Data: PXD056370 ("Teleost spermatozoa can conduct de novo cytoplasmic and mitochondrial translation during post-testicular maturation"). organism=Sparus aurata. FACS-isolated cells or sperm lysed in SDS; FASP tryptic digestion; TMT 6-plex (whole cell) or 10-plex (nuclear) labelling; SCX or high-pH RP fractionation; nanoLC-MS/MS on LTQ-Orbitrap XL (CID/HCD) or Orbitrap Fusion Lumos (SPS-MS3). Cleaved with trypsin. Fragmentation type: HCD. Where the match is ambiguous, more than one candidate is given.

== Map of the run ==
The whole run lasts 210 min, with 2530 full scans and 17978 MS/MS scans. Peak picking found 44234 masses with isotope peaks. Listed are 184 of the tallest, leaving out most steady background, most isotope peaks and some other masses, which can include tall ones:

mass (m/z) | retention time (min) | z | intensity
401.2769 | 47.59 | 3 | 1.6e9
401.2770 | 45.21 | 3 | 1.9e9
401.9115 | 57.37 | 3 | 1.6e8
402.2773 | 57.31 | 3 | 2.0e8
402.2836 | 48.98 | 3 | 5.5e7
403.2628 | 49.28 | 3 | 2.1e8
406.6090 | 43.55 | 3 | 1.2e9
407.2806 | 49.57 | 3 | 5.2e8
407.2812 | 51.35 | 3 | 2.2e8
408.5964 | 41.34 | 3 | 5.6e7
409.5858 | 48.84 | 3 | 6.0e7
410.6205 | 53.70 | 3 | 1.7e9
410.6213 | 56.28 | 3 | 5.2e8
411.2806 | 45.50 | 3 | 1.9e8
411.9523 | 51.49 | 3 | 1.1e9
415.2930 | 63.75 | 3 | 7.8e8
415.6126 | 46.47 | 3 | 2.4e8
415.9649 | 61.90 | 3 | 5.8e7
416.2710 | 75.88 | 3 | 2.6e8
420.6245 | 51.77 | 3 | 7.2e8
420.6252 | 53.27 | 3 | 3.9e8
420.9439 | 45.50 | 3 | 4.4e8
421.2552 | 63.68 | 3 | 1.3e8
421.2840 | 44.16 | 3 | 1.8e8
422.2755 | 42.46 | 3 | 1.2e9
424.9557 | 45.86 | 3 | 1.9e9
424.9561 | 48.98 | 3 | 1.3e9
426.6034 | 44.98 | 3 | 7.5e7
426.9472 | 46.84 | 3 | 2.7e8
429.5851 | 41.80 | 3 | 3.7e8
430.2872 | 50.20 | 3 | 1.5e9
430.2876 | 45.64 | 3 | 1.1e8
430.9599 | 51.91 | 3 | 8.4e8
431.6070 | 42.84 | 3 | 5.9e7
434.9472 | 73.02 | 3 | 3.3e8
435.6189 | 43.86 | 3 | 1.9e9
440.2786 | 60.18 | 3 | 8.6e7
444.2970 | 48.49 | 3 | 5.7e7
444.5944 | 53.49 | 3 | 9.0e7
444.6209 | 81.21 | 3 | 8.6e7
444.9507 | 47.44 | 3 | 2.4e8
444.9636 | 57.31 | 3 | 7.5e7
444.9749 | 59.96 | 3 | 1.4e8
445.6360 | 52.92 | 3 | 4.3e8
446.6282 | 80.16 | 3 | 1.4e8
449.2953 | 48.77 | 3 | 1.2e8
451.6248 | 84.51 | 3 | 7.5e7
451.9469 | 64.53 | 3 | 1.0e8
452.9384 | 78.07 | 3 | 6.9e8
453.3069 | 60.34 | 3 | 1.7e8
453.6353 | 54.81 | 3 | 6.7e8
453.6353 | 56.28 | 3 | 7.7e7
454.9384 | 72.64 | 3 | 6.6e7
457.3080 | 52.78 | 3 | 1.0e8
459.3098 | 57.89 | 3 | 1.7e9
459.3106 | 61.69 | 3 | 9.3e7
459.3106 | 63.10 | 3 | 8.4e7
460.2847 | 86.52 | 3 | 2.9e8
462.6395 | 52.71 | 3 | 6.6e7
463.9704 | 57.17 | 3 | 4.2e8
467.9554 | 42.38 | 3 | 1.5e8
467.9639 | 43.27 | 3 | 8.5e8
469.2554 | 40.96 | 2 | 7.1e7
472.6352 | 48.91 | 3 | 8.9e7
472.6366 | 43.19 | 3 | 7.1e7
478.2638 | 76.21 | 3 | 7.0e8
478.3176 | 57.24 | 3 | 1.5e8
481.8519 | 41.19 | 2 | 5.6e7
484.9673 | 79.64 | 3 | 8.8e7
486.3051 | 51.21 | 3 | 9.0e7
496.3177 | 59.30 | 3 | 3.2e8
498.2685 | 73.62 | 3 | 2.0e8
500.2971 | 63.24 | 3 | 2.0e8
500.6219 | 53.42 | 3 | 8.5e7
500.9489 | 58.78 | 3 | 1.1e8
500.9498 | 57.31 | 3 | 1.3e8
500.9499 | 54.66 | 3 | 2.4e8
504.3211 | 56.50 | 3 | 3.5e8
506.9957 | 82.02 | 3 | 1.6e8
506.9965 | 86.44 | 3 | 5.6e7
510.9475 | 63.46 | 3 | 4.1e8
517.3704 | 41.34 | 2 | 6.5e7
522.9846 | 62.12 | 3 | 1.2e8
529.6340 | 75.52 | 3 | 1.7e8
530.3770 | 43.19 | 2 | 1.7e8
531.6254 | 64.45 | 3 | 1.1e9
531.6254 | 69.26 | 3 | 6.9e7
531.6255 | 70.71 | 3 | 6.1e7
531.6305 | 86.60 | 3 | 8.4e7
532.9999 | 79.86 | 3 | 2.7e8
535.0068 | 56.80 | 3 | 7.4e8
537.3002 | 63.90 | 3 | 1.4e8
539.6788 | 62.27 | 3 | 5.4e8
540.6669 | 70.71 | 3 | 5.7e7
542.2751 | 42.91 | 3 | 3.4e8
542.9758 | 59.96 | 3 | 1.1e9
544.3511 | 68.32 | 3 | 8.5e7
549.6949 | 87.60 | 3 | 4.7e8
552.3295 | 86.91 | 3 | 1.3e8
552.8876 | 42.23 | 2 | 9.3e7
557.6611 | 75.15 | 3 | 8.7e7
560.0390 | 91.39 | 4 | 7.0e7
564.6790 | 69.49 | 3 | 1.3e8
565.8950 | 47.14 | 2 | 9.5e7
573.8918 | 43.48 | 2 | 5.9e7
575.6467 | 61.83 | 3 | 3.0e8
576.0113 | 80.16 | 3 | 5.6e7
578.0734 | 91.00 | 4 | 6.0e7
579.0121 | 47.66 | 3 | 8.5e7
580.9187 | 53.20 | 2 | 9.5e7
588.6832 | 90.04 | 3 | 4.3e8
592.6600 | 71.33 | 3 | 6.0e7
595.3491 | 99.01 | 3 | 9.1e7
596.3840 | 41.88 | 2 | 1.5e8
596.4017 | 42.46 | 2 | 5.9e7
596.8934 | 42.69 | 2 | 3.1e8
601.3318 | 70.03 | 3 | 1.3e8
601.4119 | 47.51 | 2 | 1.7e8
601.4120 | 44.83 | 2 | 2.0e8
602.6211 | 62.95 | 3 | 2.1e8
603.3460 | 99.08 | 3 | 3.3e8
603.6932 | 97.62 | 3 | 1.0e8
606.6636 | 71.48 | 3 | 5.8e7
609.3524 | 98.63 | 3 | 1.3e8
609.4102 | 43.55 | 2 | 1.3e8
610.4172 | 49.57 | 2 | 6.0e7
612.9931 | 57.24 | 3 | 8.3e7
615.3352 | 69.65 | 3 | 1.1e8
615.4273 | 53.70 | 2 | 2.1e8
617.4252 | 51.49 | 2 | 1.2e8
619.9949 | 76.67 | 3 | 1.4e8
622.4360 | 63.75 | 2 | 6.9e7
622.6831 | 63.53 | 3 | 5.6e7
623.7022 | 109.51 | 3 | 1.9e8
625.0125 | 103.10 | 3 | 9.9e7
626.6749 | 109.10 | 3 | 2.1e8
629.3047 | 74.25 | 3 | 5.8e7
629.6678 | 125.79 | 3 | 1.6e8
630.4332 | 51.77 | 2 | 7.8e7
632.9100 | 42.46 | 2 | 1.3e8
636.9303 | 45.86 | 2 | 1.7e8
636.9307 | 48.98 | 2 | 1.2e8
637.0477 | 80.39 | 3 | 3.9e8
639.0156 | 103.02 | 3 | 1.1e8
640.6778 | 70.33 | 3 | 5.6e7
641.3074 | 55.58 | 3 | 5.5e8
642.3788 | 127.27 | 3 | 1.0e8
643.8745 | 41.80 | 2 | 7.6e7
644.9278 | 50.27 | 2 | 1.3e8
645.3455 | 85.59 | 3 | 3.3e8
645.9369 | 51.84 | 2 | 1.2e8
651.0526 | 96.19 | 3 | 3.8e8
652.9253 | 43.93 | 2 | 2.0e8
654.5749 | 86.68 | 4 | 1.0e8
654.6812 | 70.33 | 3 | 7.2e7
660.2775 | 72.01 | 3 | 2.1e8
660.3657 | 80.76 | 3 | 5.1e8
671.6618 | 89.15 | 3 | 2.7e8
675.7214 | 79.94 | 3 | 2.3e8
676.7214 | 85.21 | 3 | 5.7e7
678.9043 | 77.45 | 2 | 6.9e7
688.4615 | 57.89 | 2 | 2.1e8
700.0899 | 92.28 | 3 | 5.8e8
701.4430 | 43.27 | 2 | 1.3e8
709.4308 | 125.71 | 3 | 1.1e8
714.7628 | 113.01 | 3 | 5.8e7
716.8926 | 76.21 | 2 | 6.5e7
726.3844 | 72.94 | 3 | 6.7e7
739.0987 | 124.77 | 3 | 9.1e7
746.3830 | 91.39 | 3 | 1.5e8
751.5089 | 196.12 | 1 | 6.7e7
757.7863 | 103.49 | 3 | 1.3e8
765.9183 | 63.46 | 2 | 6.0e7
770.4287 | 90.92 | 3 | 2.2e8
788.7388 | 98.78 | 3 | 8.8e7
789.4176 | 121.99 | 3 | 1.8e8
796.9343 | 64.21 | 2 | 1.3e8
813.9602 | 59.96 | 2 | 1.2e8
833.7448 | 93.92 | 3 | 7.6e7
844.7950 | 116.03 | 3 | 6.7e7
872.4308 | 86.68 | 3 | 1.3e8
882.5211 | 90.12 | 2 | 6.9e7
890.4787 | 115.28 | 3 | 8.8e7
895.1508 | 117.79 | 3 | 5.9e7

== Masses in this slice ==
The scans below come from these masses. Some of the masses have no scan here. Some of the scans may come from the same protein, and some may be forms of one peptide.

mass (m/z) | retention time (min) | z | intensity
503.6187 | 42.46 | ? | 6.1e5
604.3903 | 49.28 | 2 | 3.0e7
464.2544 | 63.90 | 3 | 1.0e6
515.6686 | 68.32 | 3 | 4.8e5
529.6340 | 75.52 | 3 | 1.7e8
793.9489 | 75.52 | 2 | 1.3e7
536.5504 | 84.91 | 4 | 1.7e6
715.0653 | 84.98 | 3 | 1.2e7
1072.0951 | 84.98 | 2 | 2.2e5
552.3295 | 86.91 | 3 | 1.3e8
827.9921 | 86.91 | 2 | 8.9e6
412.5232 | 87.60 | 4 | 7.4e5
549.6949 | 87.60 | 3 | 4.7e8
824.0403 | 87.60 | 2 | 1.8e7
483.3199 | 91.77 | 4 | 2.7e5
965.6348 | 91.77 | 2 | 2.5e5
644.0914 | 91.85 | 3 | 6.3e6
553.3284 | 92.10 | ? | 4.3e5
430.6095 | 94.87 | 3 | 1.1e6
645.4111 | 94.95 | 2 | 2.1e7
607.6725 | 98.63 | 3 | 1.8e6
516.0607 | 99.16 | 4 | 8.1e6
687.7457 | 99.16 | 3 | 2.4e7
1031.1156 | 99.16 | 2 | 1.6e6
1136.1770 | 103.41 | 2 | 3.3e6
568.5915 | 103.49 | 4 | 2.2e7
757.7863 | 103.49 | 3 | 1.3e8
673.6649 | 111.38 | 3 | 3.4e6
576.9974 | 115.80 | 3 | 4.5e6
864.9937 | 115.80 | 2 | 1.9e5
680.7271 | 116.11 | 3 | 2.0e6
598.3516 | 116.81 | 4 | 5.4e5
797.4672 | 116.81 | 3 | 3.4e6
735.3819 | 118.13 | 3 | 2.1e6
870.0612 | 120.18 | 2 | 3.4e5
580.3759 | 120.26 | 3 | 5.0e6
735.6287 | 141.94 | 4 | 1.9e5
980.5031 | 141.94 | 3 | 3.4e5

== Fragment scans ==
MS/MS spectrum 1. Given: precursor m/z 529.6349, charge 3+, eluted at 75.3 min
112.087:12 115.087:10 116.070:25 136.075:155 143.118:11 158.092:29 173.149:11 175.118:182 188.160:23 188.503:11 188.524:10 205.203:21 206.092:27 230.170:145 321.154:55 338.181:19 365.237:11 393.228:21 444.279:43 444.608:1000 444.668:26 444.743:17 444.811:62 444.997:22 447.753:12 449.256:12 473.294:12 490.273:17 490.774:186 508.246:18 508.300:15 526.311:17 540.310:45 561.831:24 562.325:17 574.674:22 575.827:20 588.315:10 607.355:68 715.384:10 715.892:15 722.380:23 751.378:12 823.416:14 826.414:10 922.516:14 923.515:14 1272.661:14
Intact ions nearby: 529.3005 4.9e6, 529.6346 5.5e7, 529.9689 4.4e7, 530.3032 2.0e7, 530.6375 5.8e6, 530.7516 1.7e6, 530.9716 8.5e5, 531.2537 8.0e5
Peak annotations:
y1 +R: 175.12
y2 +Y: 338.18
y5 +VAV: 607.36
y6 +D: 722.38
b1 +[TMT6plex]-Y: 393.23
b4(2+) +DK[TMT6plex]D: 490.77
b5(2+) +V: 540.31
b6(2+) +A: 575.83
y1-NH3: 158.09
y2-NH3: 321.15
y4-H2O: 490.27
a1: 365.24
int(DK[TMT6plex]D): 588.32
imm R-NH3: 112.09
imm Y: 136.08
tag ion: 230.17
Rank 1: [TMT6plex]-YDK[TMT6plex]DVAVYR, probability 0.99
Protein: High mobility group protein B2 (HMGB2, A0A671UQI4)

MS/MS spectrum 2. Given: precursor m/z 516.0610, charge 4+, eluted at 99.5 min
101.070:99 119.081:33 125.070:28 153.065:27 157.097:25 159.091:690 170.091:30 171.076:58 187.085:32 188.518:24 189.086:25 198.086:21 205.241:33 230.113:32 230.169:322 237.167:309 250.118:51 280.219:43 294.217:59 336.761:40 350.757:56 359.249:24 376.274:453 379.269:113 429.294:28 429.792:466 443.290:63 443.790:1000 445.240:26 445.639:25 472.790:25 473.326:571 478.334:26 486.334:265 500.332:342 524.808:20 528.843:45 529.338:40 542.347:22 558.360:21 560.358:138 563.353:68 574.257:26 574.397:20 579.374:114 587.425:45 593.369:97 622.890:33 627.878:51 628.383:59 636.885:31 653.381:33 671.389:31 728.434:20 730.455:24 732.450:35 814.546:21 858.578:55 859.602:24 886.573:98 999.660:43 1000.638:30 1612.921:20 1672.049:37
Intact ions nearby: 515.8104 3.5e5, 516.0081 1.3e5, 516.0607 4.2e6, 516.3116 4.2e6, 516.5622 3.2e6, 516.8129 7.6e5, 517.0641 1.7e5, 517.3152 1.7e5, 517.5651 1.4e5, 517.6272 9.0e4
Peak annotations:
y1 +K[TMT6plex]: 376.27
y2 +P: 473.33
y2(2+): 237.17
y3 +S: 560.36
b1 +[TMT6plex]-K[TMT6plex]: 587.43
b1(2+): 294.22
b2(2+) +L: 350.76
b3(2+) +G: 379.27
b4 +E: 886.57
b4(2+): 443.79
b5 +L: 999.66
b5(2+): 500.33
b6(2+) +W: 593.37
b7(2+) +S: 636.89
y1-NH3: 359.25
y3-H2O: 542.35
y4-NH3: 671.39
b7-H2O(2+): 627.88
a4: 858.58
int(ST-H2O): 171.08
int(ST): 189.09
int(TQ): 230.11
imm Q: 101.07
imm W: 159.09
tag ion: 230.17
b7-H2O(2+) 13C: 628.38
Rank 1: [TMT6plex]-K[TMT6plex]LGELWSTQSPK[TMT6plex], probability 0.99
Protein: High mobility group protein B2 (HMGB2, A0A671UQI4)

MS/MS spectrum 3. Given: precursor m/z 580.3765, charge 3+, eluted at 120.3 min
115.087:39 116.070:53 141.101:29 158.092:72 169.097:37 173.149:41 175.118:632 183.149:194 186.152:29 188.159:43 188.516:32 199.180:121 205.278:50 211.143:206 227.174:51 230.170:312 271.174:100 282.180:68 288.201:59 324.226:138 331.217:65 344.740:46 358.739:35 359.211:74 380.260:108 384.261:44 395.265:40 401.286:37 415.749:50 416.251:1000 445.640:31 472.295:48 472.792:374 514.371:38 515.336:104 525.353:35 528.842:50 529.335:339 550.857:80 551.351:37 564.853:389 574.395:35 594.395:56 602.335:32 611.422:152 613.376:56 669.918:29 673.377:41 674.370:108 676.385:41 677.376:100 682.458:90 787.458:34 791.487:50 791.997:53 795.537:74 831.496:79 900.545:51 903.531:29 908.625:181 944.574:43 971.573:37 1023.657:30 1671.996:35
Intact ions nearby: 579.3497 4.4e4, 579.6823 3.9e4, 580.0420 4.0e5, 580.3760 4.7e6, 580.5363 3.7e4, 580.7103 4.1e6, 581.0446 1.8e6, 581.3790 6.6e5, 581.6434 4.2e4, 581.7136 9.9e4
Peak annotations:
y1 +R: 175.12
y2 +I: 288.20
y3 +L: 401.29
y4 +L: 514.37
y5 +P: 611.42
y6 +A: 682.46
y7 +L: 795.54
y8 +I: 908.63
y9 +D: 1023.66
b1 +[TMT6plex]-E: 359.21
b2(2+) +K[TMT6plex]: 358.74
b3 +D: 831.50
b3(2+): 416.25
b4 +I: 944.57
b4(2+): 472.79
b5(2+) +L: 529.34
b6(2+) +A: 564.85
b7(2+) +P: 613.38
b8(2+) +L: 669.92
y1-NH3: 158.09
y2-NH3: 271.17
y3-NH3: 384.26
y5-NH3: 594.40
a1: 331.22
int(AP-CO): 141.10
int(AP): 169.10
int(PL-CO): 183.15
int(IL-CO): 199.18
int(PL): 211.14
int(IL): 227.17
int(LAP): 282.18
int(PLL): 324.23
int(ILAP): 395.27
tag ion: 230.17
Rank 1: [TMT6plex]-EK[TMT6plex]DILAPLLIR, probability 0.99
Protein: Dynein regulatory complex subunit 7 (ccdc135, A0A671YPR0)

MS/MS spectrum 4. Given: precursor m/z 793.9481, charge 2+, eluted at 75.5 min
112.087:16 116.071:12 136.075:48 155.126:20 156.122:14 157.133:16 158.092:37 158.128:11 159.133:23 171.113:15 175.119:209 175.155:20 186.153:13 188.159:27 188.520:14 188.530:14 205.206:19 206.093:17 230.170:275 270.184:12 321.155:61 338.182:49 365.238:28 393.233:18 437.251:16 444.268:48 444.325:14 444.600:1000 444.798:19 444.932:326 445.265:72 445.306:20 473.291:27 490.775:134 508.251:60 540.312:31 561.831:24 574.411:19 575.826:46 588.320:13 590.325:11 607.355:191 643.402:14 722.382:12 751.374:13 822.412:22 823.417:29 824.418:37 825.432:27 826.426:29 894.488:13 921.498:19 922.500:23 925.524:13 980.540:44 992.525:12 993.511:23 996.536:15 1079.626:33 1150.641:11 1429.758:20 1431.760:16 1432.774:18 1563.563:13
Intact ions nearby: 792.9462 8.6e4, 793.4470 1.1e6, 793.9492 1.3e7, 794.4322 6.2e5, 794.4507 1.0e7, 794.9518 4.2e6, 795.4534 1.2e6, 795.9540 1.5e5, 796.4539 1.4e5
The same neutral mass as scan 1, in a different charge state and at about the same time. Recurring here: scan 1's b1, b4(2+), b5(2+), b6(2+), y1, y2, y5 and y6.
Peak annotations:
y1 +R: 175.12
y2 +Y: 338.18
y3 +V: 437.25
y5 +VA: 607.36
y6 +D: 722.38
b1 +[TMT6plex]-Y: 393.23
b2 +D: 508.25
b4 +K[TMT6plex]D: 980.54
b4(2+): 490.78
b5 +V: 1079.63
b5(2+): 540.31
b6 +A: 1150.64
b6(2+): 575.83
y1-NH3: 158.09
y2-NH3: 321.16
y5-NH3: 590.33
a1: 365.24
int(VAV): 270.18
int(DK[TMT6plex]D): 588.32
int(K[TMT6plex]DVA): 643.40
imm R-NH3: 112.09
imm Y: 136.08
tag ion: 230.17
Rank 1: [TMT6plex]-YDK[TMT6plex]DVAVYR, probability 0.99
Protein: High mobility group protein B2 (HMGB2, A0A671UQI4)

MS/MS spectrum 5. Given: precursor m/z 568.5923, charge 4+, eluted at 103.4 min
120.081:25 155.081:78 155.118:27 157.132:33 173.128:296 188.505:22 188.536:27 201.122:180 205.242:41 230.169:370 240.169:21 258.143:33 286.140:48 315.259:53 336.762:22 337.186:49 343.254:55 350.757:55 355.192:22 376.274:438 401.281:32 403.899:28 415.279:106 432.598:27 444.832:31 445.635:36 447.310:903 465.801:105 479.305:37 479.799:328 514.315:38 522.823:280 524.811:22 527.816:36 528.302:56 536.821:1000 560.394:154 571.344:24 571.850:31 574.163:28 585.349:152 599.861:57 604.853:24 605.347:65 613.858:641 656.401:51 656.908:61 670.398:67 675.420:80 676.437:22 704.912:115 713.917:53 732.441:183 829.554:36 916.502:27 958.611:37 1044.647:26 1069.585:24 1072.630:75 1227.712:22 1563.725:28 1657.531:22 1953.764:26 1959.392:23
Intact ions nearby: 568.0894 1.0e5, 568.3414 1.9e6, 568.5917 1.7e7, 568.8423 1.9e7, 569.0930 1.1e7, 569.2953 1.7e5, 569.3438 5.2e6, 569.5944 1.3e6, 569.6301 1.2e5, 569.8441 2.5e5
Peak annotations:
y1 +K[TMT6plex]: 376.27
y2 +A: 447.31
y3 +I: 560.39
y4 +D: 675.42
y5 +G: 732.44
b1 +[TMT6plex]-I: 343.25
b2(2+) +K[TMT6plex]: 350.76
b3 +E: 829.55
b3(2+): 415.28
b4(2+) +E: 479.80
b5 +N: 1072.63
b5(2+): 536.82
b6(2+) +P: 585.35
b7(2+) +G: 613.86
b8(2+) +I: 670.40
b9(2+) +S: 713.92
y8-H2O(2+): 514.32
b5-H2O(2+): 527.82
b5-NH3(2+): 528.30
b7-H2O(2+): 604.85
b7-NH3(2+): 605.35
b9-H2O(2+): 704.91
a1: 315.26
a5: 1044.65
int(PG): 155.08
int(IS-CO): 173.13
int(IS): 201.12
int(GIS): 258.14
int(IGD): 286.14
int(PGIS): 355.19
tag ion: 230.17
Rank 1: [TMT6plex]-IK[TMT6plex]EENPGISIGDIAK[TMT6plex], probability 0.99
Protein: High mobility group protein B2 (HMGB2, A0A671UQI4)

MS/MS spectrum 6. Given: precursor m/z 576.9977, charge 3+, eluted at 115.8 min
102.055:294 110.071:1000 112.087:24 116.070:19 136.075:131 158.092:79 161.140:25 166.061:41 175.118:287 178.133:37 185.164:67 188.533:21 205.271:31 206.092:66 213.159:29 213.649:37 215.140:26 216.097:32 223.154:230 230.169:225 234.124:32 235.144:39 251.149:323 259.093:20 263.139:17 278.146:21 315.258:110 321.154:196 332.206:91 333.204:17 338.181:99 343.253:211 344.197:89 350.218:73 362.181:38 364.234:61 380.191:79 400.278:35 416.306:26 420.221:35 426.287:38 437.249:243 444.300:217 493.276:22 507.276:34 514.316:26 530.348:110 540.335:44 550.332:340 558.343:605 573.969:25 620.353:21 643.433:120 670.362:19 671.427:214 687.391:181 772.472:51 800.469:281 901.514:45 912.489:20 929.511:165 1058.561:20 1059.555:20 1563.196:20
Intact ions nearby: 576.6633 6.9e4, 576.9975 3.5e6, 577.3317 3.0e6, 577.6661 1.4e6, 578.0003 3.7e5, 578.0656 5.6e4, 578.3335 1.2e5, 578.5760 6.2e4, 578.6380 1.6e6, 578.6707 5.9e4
Peak annotations:
y1 +R: 175.12
y2 +Y: 338.18
y3 +V: 437.25
y4 +L: 550.33
y5 +H: 687.39
y5(2+): 344.20
y8 +EEL: 1058.56
b1 +[TMT6plex]-L: 343.25
b2 +T: 444.30
b3 +N: 558.34
b4 +L: 671.43
b5 +E: 800.47
b6 +E: 929.51
y1-NH3: 158.09
y2-NH3: 321.15
y3-NH3: 420.22
y5-NH3: 670.36
b2-H2O: 426.29
b3-H2O: 540.34
b6-NH3: 912.49
a1: 315.26
a2: 416.31
a3: 530.35
a4: 643.43
a5: 772.47
a6: 901.51
int(LV-CO): 185.16
int(LV): 213.16
int(TN): 216.10
int(LH-CO): 223.15
int(VY-CO): 235.14
int(LH): 251.15
int(EE): 259.09
int(VY): 263.14
int(HLV): 350.22
int(ELH-H2O): 362.18
int(LHL): 364.23
int(ELH): 380.19
int(ELHL): 493.28
imm E: 102.06
imm H: 110.07
imm R-NH3: 112.09
imm Y: 136.08
tag ion: 230.17
y8 13C: 1059.56
Rank 1: [TMT6plex]-LTNLEELHLVYR, probability 0.99
Protein: T-complex-associated-testis-expressed 1 (TCTE1, A0A671UEV4)

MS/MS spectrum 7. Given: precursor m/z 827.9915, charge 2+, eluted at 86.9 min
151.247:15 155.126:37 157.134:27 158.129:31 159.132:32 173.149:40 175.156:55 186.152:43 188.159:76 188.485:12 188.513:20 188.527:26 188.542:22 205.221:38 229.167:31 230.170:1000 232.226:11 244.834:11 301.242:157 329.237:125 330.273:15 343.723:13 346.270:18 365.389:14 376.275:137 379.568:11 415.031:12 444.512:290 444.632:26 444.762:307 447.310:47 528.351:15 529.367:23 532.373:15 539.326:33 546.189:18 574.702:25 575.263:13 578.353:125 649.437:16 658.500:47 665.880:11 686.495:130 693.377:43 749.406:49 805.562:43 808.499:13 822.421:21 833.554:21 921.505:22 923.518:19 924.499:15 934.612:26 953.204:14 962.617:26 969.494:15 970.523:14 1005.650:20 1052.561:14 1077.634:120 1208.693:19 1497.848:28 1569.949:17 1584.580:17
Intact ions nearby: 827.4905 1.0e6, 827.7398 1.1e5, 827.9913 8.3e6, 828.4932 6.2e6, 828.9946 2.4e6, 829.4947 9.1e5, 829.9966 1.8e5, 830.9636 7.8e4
Peak annotations:
y1 +K[TMT6plex]: 376.28
y2 +A: 447.31
y3 +M: 578.35
y4 +D: 693.38
y5 +E: 822.42
y6 +F: 969.49
b1 +[TMT6plex]-V: 329.24
b2 +K[TMT6plex]: 686.50
b3 +F: 833.55
b4 +E: 962.62
b5 +D: 1077.63
b5(2+): 539.33
b6 +M: 1208.69
a1: 301.24
a2: 658.50
a3: 805.56
a4: 934.61
int(K[TMT6plex]FED): 749.41
tag ion: 230.17
Rank 1: [TMT6plex]-VK[TMT6plex]FEDMAK[TMT6plex], probability 0.99
Protein: High mobility group protein B2 (HMGB2, A0A671UQI4)

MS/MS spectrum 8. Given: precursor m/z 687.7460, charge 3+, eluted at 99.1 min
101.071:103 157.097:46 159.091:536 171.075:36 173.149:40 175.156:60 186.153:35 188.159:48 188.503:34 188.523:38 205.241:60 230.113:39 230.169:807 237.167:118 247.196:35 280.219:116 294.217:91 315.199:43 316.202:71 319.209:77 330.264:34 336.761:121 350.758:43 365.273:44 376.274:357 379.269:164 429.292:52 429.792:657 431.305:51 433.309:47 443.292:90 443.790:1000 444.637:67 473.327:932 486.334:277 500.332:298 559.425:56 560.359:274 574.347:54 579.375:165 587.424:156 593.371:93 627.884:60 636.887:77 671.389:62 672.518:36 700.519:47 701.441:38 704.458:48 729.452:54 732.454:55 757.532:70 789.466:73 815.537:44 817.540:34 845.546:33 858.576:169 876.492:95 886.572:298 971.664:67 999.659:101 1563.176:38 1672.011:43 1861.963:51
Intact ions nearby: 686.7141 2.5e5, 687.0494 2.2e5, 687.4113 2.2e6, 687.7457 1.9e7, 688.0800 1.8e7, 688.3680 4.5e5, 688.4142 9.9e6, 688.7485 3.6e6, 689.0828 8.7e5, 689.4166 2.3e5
The same neutral mass as scan 2, at another charge and at about the same time. Recurring here: scan 2's b5, b5(2+), b6(2+), b7(2+), y1, y2, y2(2+) and y3.
Peak annotations:
y1 +K[TMT6plex]: 376.27
y2 +P: 473.33
y2(2+): 237.17
y3 +S: 560.36
y5 +TQ: 789.47
y6 +S: 876.49
b1 +[TMT6plex]-K[TMT6plex]: 587.42
b1(2+): 294.22
b2(2+) +L: 350.76
b3 +G: 757.53
b3(2+): 379.27
b4 +E: 886.57
b4(2+): 443.79
b5 +L: 999.66
b5(2+): 500.33
b6(2+) +W: 593.37
b7(2+) +S: 636.89
y4-NH3: 671.39
b7-H2O(2+): 627.88
a2: 672.52
a4: 858.58
a5: 971.66
int(TQ): 230.11
imm Q: 101.07
imm W: 159.09
tag ion: 230.17
Rank 1: [TMT6plex]-K[TMT6plex]LGELWSTQSPK[TMT6plex], probability 0.99
Protein: High mobility group protein B2 (HMGB2, A0A671UQI4)

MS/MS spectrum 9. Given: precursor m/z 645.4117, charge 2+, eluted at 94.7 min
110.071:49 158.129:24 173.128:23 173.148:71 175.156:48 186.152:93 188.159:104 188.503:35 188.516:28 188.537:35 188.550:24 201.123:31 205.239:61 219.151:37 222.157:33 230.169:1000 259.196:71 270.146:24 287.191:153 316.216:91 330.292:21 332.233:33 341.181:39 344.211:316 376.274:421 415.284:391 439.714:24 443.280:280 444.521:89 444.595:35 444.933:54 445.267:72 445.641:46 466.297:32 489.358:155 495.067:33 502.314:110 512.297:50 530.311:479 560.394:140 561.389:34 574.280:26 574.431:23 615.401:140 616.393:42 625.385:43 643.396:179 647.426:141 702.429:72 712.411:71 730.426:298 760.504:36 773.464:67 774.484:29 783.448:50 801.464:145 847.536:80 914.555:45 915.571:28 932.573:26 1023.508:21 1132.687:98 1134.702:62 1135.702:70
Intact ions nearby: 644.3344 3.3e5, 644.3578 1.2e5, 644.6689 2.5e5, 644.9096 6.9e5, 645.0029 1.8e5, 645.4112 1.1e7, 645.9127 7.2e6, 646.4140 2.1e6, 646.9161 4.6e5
Peak annotations:
y1 +K[TMT6plex]: 376.27
y2 +L: 489.36
y3 +A: 560.39
y4 +S: 647.43
y5 +L: 760.50
y6 +S: 847.54
y8(2+) +GV: 502.31
b1 +[TMT6plex]-G: 287.19
b2 +G: 344.21
b3 +V: 443.28
b4 +S: 530.31
b5 +L: 643.40
b6 +S: 730.43
b7 +A: 801.46
b8 +L: 914.56
b4-H2O: 512.30
b5-H2O: 625.39
b6-H2O: 712.41
b7-H2O: 783.45
a1: 259.20
a2: 316.22
a3: 415.28
a5: 615.40
a6: 702.43
a7: 773.46
int(SL-CO): 173.13
int(SL): 201.12
tag ion: 230.17
y3 13C: 561.39
a5 13C: 616.39
b8 13C: 915.57
Rank 1: [TMT6plex]-GGVSLSALK[TMT6plex], probability 0.99
Protein: Histone H1 (A0A671WNY4)

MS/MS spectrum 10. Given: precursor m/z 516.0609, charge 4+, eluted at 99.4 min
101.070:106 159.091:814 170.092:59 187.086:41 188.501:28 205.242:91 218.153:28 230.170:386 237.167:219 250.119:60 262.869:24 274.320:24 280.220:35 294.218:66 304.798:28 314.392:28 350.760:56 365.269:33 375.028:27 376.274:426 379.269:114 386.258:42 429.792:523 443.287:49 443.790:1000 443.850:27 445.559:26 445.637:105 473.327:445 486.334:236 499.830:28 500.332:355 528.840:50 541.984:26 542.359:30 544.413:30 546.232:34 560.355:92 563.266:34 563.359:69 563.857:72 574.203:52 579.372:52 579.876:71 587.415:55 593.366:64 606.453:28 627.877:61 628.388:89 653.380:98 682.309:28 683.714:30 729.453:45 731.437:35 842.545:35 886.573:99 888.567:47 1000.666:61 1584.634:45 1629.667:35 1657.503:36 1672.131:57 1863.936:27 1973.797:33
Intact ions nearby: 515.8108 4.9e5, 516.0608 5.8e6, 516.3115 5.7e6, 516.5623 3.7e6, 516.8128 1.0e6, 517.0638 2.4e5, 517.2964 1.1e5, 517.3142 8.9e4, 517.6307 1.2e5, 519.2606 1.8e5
Same precursor as scan 2 and at about the same time. The peaks in common include scan 2's b4, b4(2+), b5(2+), b6(2+), y1, y2, y2(2+) and y3.
Peak annotations:
y1 +K[TMT6plex]: 376.27
y2 +P: 473.33
y2(2+): 237.17
y3 +S: 560.36
b1(2+) +[TMT6plex]-K[TMT6plex]: 294.22
b2(2+) +L: 350.76
b3(2+) +G: 379.27
b4 +E: 886.57
b4(2+): 443.79
b5(2+) +L: 500.33
b6(2+) +W: 593.37
b7-H2O(2+): 627.88
imm Q: 101.07
imm W: 159.09
tag ion: 230.17
b7-H2O(2+) 13C: 628.39
Rank 1: [TMT6plex]-K[TMT6plex]LGELWSTQSPK[TMT6plex], probability 0.99
Protein: High mobility group protein B2 (HMGB2, A0A671UQI4)

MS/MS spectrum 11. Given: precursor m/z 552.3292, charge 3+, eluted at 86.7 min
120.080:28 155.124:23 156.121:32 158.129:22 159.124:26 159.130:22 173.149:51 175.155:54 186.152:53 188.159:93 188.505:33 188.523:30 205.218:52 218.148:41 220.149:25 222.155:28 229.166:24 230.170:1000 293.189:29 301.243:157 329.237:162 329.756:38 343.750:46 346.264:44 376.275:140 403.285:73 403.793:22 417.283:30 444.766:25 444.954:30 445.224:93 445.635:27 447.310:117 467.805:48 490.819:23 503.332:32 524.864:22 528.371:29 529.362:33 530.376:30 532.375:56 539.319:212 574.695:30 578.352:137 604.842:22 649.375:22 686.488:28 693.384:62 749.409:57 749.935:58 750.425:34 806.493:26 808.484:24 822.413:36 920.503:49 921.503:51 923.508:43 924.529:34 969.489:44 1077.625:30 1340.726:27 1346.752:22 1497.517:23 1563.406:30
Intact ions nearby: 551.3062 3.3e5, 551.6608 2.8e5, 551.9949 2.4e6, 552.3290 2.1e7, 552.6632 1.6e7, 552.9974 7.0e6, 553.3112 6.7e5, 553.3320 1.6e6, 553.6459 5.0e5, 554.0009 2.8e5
The same neutral mass as scan 7, at another charge and at about the same time. Recurring here: that scan's b5, b5(2+), y1, y2, y3, y4, y5 and y6.
Peak annotations:
y1 +K[TMT6plex]: 376.28
y2 +A: 447.31
y3 +M: 578.35
y4 +D: 693.38
y5 +E: 822.41
y6 +F: 969.49
b1 +[TMT6plex]-V: 329.24
b2 +K[TMT6plex]: 686.49
b2(2+): 343.75
b3(2+) +F: 417.28
b5 +ED: 1077.63
b5(2+): 539.32
b6(2+) +M: 604.84
a1: 301.24
int(K[TMT6plex]FED): 749.41
imm F: 120.08
tag ion: 230.17
int(K[TMT6plex]FED) 13C: 750.43
Rank 1: [TMT6plex]-VK[TMT6plex]FEDMAK[TMT6plex], probability 0.99
Protein: High mobility group protein B2 (HMGB2, A0A671UQI4)

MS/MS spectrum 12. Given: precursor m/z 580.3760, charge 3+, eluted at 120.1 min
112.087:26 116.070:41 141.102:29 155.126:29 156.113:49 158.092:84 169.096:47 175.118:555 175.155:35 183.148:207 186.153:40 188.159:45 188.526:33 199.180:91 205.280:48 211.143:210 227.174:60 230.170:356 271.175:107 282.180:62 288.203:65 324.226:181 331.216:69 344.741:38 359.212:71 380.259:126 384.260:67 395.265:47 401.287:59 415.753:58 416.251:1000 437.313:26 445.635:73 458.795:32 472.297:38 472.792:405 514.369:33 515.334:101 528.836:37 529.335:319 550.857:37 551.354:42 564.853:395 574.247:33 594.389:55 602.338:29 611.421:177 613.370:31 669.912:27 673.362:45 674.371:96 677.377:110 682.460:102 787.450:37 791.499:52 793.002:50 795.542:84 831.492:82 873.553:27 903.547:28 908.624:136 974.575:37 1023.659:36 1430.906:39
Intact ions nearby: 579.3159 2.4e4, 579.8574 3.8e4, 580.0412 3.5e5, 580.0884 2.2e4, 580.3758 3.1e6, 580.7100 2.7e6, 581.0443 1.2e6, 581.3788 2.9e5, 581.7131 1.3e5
Same precursor as scan 3 and at about the same time. Shared peaks include that scan's y2, y3, y4, y5, y6, y7, y8 and y9.
Peak annotations:
y1 +R: 175.12
y2 +I: 288.20
y3 +L: 401.29
y4 +L: 514.37
y5 +P: 611.42
y6 +A: 682.46
y7 +L: 795.54
y8 +I: 908.62
y9 +D: 1023.66
b1 +[TMT6plex]-E: 359.21
b3 +K[TMT6plex]D: 831.49
b3(2+): 416.25
b4(2+) +I: 472.79
b5(2+) +L: 529.34
b6(2+) +A: 564.85
y1-NH3: 158.09
y2-NH3: 271.18
y3-NH3: 384.26
y5-NH3: 594.39
a1: 331.22
int(AP-CO): 141.10
int(AP): 169.10
int(PL-CO): 183.15
int(IL-CO): 199.18
int(PL): 211.14
int(IL): 227.17
int(LAP): 282.18
int(PLL): 324.23
int(ILAP): 395.27
int(PLLI): 437.31
imm R-NH3: 112.09
tag ion: 230.17
Rank 1: [TMT6plex]-EK[TMT6plex]DILAPLLIR, probability 0.99
Protein: Dynein regulatory complex subunit 7 (ccdc135, A0A671YPR0)

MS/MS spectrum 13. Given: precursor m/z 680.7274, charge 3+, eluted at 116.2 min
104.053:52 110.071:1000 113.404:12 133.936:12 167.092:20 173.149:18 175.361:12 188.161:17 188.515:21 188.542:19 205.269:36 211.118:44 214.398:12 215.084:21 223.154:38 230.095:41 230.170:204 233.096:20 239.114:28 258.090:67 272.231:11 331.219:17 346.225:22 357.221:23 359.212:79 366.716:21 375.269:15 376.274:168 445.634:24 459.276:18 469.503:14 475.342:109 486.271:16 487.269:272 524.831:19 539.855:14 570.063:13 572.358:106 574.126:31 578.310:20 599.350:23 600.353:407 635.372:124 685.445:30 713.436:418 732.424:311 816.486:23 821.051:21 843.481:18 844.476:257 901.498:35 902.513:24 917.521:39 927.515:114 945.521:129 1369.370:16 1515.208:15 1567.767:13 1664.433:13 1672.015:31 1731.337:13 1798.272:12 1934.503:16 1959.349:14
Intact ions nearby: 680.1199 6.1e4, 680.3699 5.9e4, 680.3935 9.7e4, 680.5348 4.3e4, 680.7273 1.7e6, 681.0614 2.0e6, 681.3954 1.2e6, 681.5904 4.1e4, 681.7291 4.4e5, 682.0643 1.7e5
Peak annotations:
y1 +K[TMT6plex]: 376.27
y2 +V: 475.34
y3 +C[Carbamidomethyl]: 635.37
y4 +P: 732.42
y4(2+): 366.72
b1 +[TMT6plex]-E: 359.21
b2 +Q: 487.27
b3 +I: 600.35
b4 +I: 713.44
b5 +M: 844.48
b6 +T: 945.52
b6-H2O: 927.52
a1: 331.22
a2: 459.28
a3: 572.36
a4: 685.45
a5: 816.49
a6: 917.52
int(TH-CO): 211.12
int(MT-H2O): 215.08
int(PC[Carbamidomethyl]-CO): 230.10
int(MT): 233.10
int(TH): 239.11
int(PC[Carbamidomethyl]): 258.09
int(QIIM): 486.27
imm M: 104.05
imm H: 110.07
tag ion: 230.17
Rank 1: [TMT6plex]-EQIIMTHILPC[Carbamidomethyl]VK[TMT6plex], probability 0.99
Protein: Protein phosphatase 2, regulatory subunit A, beta b (PPP2R1B, A0A671WF64)

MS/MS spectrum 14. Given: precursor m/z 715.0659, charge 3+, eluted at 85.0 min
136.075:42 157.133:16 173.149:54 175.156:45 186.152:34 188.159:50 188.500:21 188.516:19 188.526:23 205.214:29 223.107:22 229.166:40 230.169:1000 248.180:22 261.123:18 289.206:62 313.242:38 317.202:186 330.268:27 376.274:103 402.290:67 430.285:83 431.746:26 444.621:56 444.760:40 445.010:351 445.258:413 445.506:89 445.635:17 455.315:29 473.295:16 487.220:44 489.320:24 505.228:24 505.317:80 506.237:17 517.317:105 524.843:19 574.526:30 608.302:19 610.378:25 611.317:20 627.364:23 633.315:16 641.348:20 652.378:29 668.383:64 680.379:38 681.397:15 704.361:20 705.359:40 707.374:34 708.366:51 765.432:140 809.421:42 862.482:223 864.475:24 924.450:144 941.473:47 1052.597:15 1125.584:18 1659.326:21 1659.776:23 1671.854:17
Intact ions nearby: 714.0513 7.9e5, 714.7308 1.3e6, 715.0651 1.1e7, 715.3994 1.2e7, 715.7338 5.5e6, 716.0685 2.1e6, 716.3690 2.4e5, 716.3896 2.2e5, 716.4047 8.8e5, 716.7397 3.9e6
Peak annotations:
y1 +K[TMT6plex]: 376.27
y2 +E: 505.32
y3 +Y: 668.38
y4 +P: 765.43
y5 +P: 862.48
y5(2+): 431.75
y6(2+) +K[TMT6plex]: 610.38
b1 +[TMT6plex]-S: 317.20
b2 +L: 430.29
b3 +S: 517.32
b4 +Y: 680.38
b5 +E: 809.42
b6 +D: 924.45
a1: 289.21
a2: 402.29
a3: 489.32
a4: 652.38
int(PPYE): 487.22
imm Y: 136.08
tag ion: 230.17
Rank 1: [TMT6plex]-SLSYEDK[TMT6plex]PPYEK[TMT6plex], probability 0.99
Protein: non-specific serine/threonine protein kinase (VRK1, A0A671XG79)

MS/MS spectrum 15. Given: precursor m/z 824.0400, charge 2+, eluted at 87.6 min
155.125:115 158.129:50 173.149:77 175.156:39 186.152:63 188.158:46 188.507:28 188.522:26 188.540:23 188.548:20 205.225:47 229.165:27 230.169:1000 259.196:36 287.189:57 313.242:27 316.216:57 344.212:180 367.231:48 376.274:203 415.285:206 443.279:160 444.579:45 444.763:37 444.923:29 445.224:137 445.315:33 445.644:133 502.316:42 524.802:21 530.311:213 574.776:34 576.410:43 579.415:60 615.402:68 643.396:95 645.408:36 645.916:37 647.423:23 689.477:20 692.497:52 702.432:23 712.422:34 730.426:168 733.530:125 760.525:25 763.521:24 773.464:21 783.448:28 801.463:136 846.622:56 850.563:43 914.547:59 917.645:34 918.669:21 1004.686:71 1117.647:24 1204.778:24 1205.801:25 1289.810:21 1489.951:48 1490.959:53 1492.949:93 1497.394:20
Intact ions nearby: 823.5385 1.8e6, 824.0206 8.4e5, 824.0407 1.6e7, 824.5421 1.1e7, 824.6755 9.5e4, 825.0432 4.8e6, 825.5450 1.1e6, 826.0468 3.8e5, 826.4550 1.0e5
Against scan 9, the neutral mass is about 357.26 Da heavier. Shared peaks include that scan's b2, b3, b4, b5, b6, b7, b8 and y1. Moved by the same mass: scan 9's y3 to 917.65 (y4 here), y4 to 1004.69 (y5 here).
Peak annotations:
y1 +K[TMT6plex]: 376.27
y2 +K[TMT6plex]: 733.53
y4 +AL: 917.65
y5 +S: 1004.69
b1 +[TMT6plex]-G: 287.19
b2 +G: 344.21
b3 +V: 443.28
b4 +S: 530.31
b5 +L: 643.40
b6 +S: 730.43
b7 +A: 801.46
b8 +L: 914.55
b6-H2O: 712.42
b7-H2O: 783.45
a1: 259.20
a2: 316.22
a3: 415.29
a4: 502.32
a5: 615.40
a6: 702.43
a7: 773.46
tag ion: 230.17
Rank 1: [TMT6plex]-GGVSLSALK[TMT6plex]K[TMT6plex], probability 0.99
Protein: Histone H1 (A0A671WNY4)

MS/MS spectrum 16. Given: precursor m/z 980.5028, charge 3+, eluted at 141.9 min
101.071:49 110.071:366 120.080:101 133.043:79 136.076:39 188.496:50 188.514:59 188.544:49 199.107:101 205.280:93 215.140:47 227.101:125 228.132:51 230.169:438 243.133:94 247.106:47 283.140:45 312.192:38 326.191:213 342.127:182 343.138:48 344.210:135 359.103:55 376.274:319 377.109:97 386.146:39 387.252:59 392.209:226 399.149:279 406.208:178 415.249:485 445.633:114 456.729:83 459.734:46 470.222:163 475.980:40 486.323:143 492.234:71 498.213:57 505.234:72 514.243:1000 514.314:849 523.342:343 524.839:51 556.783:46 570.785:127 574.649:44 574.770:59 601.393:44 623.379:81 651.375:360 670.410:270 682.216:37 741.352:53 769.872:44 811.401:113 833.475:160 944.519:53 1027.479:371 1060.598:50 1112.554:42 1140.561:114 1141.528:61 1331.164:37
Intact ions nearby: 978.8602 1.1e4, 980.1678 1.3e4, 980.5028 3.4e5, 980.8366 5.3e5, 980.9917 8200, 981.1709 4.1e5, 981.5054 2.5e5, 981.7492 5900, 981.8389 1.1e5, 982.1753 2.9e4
Peak annotations:
y1 +K[TMT6plex]: 376.27
y2 +F: 523.34
y3 +F: 670.41
y4 +Y: 833.48
y6 +VQ: 1060.60
b1 +[TMT6plex]-N: 344.21
b2 +A: 415.25
b3 +V: 514.31
b4 +H: 651.38
b4(2+): 326.19
b5 +C[Carbamidomethyl]: 811.40
b5(2+): 406.21
b6(2+) +T: 456.73
b7 +D: 1027.48
b7(2+): 514.24
b8 +L: 1140.56
b8(2+): 570.79
b11(2+) +PED: 741.35
b7-H2O(2+): 505.23
a2: 387.25
a3: 486.32
a4: 623.38
a8: 1112.55
int(PE-CO): 199.11
int(LE-CO): 215.14
int(PE): 227.10
int(VQ): 228.13
int(LE): 243.13
int(PED): 342.13
int(C[Carbamidomethyl]TD-H2O): 359.10
int(C[Carbamidomethyl]TD): 377.11
int(HC[Carbamidomethyl]T): 399.15
int(VHC[Carbamidomethyl]T): 498.21
imm Q: 101.07
imm H: 110.07
imm F: 120.08
imm C(cam): 133.04
imm Y: 136.08
tag ion: 230.17
Rank 1: [TMT6plex]-NAVHC[Carbamidomethyl]TDLPEDGVLEVQYFFK[TMT6plex], probability 0.99
Protein: Nucleoside diphosphate kinase homolog 7 (NME7, A0A671UZ62)

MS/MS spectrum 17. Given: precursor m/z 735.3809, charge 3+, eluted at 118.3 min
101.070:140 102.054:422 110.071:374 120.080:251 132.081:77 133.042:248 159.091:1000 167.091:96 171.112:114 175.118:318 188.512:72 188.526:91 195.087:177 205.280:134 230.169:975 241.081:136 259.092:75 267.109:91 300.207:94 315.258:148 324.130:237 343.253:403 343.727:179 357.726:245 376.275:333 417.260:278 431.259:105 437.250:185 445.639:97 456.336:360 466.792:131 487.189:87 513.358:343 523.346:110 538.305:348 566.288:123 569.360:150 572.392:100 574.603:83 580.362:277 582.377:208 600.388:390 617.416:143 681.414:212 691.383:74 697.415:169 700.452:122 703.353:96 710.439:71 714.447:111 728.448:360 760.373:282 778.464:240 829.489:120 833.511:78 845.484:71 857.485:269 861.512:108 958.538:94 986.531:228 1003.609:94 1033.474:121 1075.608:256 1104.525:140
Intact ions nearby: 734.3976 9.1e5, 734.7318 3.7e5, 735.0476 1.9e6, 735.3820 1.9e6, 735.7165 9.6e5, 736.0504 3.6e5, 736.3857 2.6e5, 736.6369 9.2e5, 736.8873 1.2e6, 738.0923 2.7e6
Peak annotations:
y1 +R: 175.12
y3 +YV: 437.25
y4 +E: 566.29
y5 +H: 703.35
y6 +G: 760.37
y8 +SW: 1033.47
y9 +A: 1104.53
b1 +[TMT6plex]-L: 343.25
b2 +L: 456.34
b3 +G: 513.36
b4 +S: 600.39
b5 +Q: 728.45
b6 +E: 857.49
b7 +E: 986.53
b4-H2O: 582.38
b5-H2O: 710.44
a1: 315.26
a4: 572.39
a5: 700.45
a6: 829.49
a7: 958.54
int(GH-CO): 167.09
int(LG): 171.11
int(GH): 195.09
int(EE-H2O): 241.08
int(EE): 259.09
int(HE): 267.11
int(GHE): 324.13
int(GHEY): 487.19
imm Q: 101.07
imm E: 102.05
imm H: 110.07
imm W: 159.09
tag ion: 230.17
Rank 1: [TMT6plex]-LLGSQEELASWGHEYVR isolated at M+1, probability 0.99
Protein: 26S proteasome non-ATPase regulatory subunit 2 (PSMD2, A0A671XJV0)

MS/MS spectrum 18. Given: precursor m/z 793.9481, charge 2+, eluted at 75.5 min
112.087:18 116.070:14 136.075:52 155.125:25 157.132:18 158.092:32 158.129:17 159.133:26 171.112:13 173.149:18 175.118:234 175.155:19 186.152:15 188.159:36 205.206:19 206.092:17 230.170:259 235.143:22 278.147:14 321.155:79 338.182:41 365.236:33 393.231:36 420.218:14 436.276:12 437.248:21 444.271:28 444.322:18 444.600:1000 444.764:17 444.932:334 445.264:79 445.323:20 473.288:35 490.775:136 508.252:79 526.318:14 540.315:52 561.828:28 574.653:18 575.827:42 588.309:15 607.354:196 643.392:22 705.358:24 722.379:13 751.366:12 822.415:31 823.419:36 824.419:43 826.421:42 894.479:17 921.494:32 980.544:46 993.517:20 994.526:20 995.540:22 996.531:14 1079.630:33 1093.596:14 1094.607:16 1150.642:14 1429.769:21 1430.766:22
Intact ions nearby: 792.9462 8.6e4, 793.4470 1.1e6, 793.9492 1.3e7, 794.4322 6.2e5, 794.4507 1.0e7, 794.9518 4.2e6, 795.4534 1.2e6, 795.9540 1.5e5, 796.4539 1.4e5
Same precursor as scan 4 and at about the same time. Shared peaks include scan 4's b5(2+), b6, b6(2+), y1, y2, y3, y5 and y6.
Peak annotations:
y1 +R: 175.12
y2 +Y: 338.18
y3 +V: 437.25
y5 +VA: 607.35
y6 +D: 722.38
b1 +[TMT6plex]-Y: 393.23
b2 +D: 508.25
b4 +K[TMT6plex]D: 980.54
b4(2+): 490.78
b5 +V: 1079.63
b5(2+): 540.32
b6 +A: 1150.64
b6(2+): 575.83
y1-NH3: 158.09
y2-NH3: 321.16
y3-NH3: 420.22
y6-NH3: 705.36
a1: 365.24
int(DK[TMT6plex]D): 588.31
int(K[TMT6plex]DVA): 643.39
imm R-NH3: 112.09
imm Y: 136.08
tag ion: 230.17
Rank 1: [TMT6plex]-YDK[TMT6plex]DVAVYR, probability 0.99
Protein: High mobility group protein B2 (HMGB2, A0A671UQI4)

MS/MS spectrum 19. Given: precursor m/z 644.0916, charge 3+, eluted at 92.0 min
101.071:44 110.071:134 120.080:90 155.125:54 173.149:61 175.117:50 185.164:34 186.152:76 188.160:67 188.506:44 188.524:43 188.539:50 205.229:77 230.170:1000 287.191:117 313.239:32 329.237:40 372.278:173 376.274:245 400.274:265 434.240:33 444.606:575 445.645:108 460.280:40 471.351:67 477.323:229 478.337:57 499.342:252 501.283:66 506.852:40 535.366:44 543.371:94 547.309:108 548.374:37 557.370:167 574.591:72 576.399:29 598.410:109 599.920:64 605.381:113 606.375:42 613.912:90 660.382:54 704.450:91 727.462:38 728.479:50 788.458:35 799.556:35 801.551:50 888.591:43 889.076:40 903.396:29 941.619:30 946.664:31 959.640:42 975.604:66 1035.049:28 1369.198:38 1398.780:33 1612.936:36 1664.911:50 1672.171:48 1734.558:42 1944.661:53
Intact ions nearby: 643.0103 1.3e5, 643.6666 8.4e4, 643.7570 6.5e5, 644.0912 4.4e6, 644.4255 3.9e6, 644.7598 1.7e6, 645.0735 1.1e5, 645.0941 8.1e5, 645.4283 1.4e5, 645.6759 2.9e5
Peak annotations:
y1 +K[TMT6plex]: 376.27
y2 +T: 477.32
y3 +Q: 605.38
y4 +V: 704.45
y7 +GTL: 975.60
b1 +[TMT6plex]-G: 287.19
b2 +L: 400.27
b3 +V: 499.34
b4 +V: 598.41
b5(2+) +K[TMT6plex]: 478.34
b6(2+) +G: 506.85
b7(2+) +T: 557.37
b8(2+) +L: 613.91
a2: 372.28
a3: 471.35
imm Q: 101.07
tag ion: 230.17
y3 13C: 606.38
Rank 1: [TMT6plex]-GLVVK[TMT6plex]GTLVQTK[TMT6plex], probability 0.99
Protein: Histone H1 (A0A671WNY4)

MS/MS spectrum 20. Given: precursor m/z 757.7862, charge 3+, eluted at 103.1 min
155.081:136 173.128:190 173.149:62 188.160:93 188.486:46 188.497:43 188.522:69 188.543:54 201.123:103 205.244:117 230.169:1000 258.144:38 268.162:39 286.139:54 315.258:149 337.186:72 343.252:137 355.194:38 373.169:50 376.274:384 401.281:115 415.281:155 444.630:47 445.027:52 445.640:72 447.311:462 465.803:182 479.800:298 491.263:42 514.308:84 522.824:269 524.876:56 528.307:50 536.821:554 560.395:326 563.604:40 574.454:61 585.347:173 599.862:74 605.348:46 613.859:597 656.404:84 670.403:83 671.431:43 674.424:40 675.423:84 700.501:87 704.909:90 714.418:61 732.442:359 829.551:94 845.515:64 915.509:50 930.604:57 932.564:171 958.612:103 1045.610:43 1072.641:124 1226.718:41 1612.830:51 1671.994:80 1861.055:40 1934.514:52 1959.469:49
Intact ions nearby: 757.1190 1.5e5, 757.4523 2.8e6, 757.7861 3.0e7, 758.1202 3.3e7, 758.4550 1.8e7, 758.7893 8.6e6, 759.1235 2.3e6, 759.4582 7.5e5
Same neutral mass as scan 5, in a different charge state and at about the same time. The peaks in common include that scan's b6(2+), b7(2+), b8(2+), y1, y2, y3, y4 and y5.
Peak annotations:
y1 +K[TMT6plex]: 376.27
y2 +A: 447.31
y3 +I: 560.40
y4 +D: 675.42
y5 +G: 732.44
y6 +I: 845.52
y7 +S: 932.56
b1 +[TMT6plex]-I: 343.25
b2 +K[TMT6plex]: 700.50
b3 +E: 829.55
b3(2+): 415.28
b4(2+) +E: 479.80
b5 +N: 1072.64
b5(2+): 536.82
b6(2+) +P: 585.35
b7 +G: 1226.72
b7(2+): 613.86
b8(2+) +I: 670.40
b5-NH3(2+): 528.31
b7-NH3(2+): 605.35
b9-H2O(2+): 704.91
a1: 315.26
int(PG): 155.08
int(IS-CO): 173.13
int(IS): 201.12
int(GIS): 258.14
int(PGI): 268.16
int(IGD): 286.14
int(PGIS): 355.19
int(SIGD): 373.17
tag ion: 230.17
Rank 1: [TMT6plex]-IK[TMT6plex]EENPGISIGDIAK[TMT6plex], probability 0.99
Protein: High mobility group protein B2 (HMGB2, A0A671UQI4)

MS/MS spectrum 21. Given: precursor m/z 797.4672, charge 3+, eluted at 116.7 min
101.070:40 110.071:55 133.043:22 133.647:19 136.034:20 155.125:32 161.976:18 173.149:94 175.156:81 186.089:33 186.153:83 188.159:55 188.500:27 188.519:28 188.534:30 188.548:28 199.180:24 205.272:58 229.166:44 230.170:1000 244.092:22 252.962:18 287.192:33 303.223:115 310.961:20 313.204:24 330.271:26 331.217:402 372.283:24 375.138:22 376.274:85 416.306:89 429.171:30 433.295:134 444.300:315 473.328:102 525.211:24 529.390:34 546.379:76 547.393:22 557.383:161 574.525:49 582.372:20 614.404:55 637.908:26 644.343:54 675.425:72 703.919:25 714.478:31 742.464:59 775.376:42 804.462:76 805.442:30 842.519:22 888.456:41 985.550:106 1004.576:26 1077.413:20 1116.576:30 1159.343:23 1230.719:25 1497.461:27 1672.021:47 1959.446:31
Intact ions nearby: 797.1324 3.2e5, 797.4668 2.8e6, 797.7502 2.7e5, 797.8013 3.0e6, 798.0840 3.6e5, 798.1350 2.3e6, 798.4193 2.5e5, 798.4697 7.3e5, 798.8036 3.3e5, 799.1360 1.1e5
Peak annotations:
y1 +K[TMT6plex]: 376.27
y2 +G: 433.30
y3 +L: 546.38
y4 +E: 675.43
y5 +E: 804.46
y7(2+) +LK[TMT6plex]: 637.91
b1 +[TMT6plex]-T: 331.22
b2 +L: 444.30
b3 +L: 557.38
b4 +G: 614.40
b5 +Q: 742.46
b7 +QD: 985.55
b8 +M: 1116.58
a1: 303.22
a2: 416.31
a3: 529.39
a5: 714.48
int(GQ): 186.09
int(QD): 244.09
int(QDM): 375.14
int(GQQD): 429.17
imm Q: 101.07
tag ion: 230.17
Rank 1: [TMT6plex]-TLLGQQDMLK[TMT6plex]EELGK[TMT6plex], probability 0.99
Protein: Outer dynein arm docking complex subunit 1 (odad1, A0A671W6X0)

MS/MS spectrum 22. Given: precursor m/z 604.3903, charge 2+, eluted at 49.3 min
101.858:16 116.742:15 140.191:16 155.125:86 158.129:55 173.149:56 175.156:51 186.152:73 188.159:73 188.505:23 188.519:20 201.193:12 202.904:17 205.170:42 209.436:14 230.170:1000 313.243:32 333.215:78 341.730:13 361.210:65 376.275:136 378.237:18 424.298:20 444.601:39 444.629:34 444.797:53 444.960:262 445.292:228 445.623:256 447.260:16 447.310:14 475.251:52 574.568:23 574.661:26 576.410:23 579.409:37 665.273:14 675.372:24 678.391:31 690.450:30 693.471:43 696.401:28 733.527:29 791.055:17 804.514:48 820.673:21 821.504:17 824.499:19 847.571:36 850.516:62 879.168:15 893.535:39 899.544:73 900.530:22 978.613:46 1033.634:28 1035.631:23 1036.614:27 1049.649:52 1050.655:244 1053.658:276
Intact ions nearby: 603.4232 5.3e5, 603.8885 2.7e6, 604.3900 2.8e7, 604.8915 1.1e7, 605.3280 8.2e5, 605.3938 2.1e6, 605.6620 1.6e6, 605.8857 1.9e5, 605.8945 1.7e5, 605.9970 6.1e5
Peak annotations: no ion series assigned
Rank 1: no confident match

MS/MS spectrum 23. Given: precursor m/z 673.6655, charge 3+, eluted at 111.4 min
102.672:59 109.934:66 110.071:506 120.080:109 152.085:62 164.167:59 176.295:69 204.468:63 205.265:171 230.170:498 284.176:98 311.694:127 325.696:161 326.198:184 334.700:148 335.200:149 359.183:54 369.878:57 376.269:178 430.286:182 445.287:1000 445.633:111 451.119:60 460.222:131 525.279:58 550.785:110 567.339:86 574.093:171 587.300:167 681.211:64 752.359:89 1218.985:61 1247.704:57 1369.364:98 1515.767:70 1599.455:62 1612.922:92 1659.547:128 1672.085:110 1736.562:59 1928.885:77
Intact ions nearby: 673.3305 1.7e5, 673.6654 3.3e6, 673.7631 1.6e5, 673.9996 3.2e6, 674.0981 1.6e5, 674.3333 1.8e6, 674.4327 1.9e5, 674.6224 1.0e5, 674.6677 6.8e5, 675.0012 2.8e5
Peak annotations: no ion series assigned
Rank 1: no confident match

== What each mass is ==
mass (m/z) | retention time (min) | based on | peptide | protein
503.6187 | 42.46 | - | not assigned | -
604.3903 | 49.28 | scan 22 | not assigned | -
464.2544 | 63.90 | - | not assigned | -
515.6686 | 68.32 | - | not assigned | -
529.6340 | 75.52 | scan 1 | [TMT6plex]-YDK[TMT6plex]DVAVYR | HMGB2
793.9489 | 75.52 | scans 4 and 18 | [TMT6plex]-YDK[TMT6plex]DVAVYR | HMGB2
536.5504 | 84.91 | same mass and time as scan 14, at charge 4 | [TMT6plex]-SLSYEDK[TMT6plex]PPYEK[TMT6plex] | VRK1
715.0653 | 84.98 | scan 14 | [TMT6plex]-SLSYEDK[TMT6plex]PPYEK[TMT6plex] | VRK1
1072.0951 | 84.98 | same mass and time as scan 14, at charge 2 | [TMT6plex]-SLSYEDK[TMT6plex]PPYEK[TMT6plex] | VRK1
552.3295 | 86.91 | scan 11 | [TMT6plex]-VK[TMT6plex]FEDMAK[TMT6plex] | HMGB2
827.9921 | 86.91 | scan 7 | [TMT6plex]-VK[TMT6plex]FEDMAK[TMT6plex] | HMGB2
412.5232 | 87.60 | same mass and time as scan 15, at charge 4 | [TMT6plex]-GGVSLSALK[TMT6plex]K[TMT6plex] | Histone H1 (A0A671WNY4)
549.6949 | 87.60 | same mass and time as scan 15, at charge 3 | [TMT6plex]-GGVSLSALK[TMT6plex]K[TMT6plex] | Histone H1 (A0A671WNY4)
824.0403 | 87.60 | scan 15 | [TMT6plex]-GGVSLSALK[TMT6plex]K[TMT6plex] | Histone H1 (A0A671WNY4)
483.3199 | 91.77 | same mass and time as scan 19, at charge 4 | [TMT6plex]-GLVVK[TMT6plex]GTLVQTK[TMT6plex] | Histone H1 (A0A671WNY4)
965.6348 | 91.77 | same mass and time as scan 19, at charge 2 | [TMT6plex]-GLVVK[TMT6plex]GTLVQTK[TMT6plex] | Histone H1 (A0A671WNY4)
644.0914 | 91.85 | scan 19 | [TMT6plex]-GLVVK[TMT6plex]GTLVQTK[TMT6plex] | Histone H1 (A0A671WNY4)
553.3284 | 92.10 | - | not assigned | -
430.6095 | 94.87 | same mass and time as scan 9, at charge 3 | [TMT6plex]-GGVSLSALK[TMT6plex] | Histone H1 (A0A671WNY4)
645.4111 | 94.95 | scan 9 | [TMT6plex]-GGVSLSALK[TMT6plex] | Histone H1 (A0A671WNY4)
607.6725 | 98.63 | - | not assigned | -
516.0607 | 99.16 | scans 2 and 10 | [TMT6plex]-K[TMT6plex]LGELWSTQSPK[TMT6plex] | HMGB2
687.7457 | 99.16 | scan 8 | [TMT6plex]-K[TMT6plex]LGELWSTQSPK[TMT6plex] | HMGB2
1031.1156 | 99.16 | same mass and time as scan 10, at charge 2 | [TMT6plex]-K[TMT6plex]LGELWSTQSPK[TMT6plex] | HMGB2
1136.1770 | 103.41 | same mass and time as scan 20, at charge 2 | [TMT6plex]-IK[TMT6plex]EENPGISIGDIAK[TMT6plex] | HMGB2
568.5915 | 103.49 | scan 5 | [TMT6plex]-IK[TMT6plex]EENPGISIGDIAK[TMT6plex] | HMGB2
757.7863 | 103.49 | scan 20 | [TMT6plex]-IK[TMT6plex]EENPGISIGDIAK[TMT6plex] | HMGB2
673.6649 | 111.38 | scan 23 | not assigned | -
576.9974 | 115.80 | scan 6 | [TMT6plex]-LTNLEELHLVYR | TCTE1
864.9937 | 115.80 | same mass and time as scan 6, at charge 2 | [TMT6plex]-LTNLEELHLVYR | TCTE1
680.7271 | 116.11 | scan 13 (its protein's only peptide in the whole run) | [TMT6plex]-EQIIMTHILPC[Carbamidomethyl]VK[TMT6plex] | PPP2R1B (rests on one peptide)
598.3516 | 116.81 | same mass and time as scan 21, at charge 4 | [TMT6plex]-TLLGQQDMLK[TMT6plex]EELGK[TMT6plex] | odad1
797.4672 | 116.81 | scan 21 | [TMT6plex]-TLLGQQDMLK[TMT6plex]EELGK[TMT6plex] | odad1
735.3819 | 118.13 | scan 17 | [TMT6plex]-LLGSQEELASWGHEYVR isolated at M+1 | PSMD2
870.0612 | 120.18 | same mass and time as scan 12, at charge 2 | [TMT6plex]-EK[TMT6plex]DILAPLLIR | ccdc135
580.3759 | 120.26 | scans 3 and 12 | [TMT6plex]-EK[TMT6plex]DILAPLLIR | ccdc135
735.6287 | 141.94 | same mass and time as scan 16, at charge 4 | [TMT6plex]-NAVHC[Carbamidomethyl]TDLPEDGVLEVQYFFK[TMT6plex] | NME7
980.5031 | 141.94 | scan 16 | [TMT6plex]-NAVHC[Carbamidomethyl]TDLPEDGVLEVQYFFK[TMT6plex] | NME7

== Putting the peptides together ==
- Scans 1, 2, 4, 5, 7, 8, 10, 11, 18 and 20: 4 peptides of High mobility group protein B2 (HMGB2, A0A671UQI4). These scans cover residues 57-64, 113-139 and 155-163 of its 216 residues.
- Scans 9, 15 and 19: 3 peptides of Histone H1 (A0A671WNY4). These scans cover residues 47-56 and 78-89 of its 115 residues.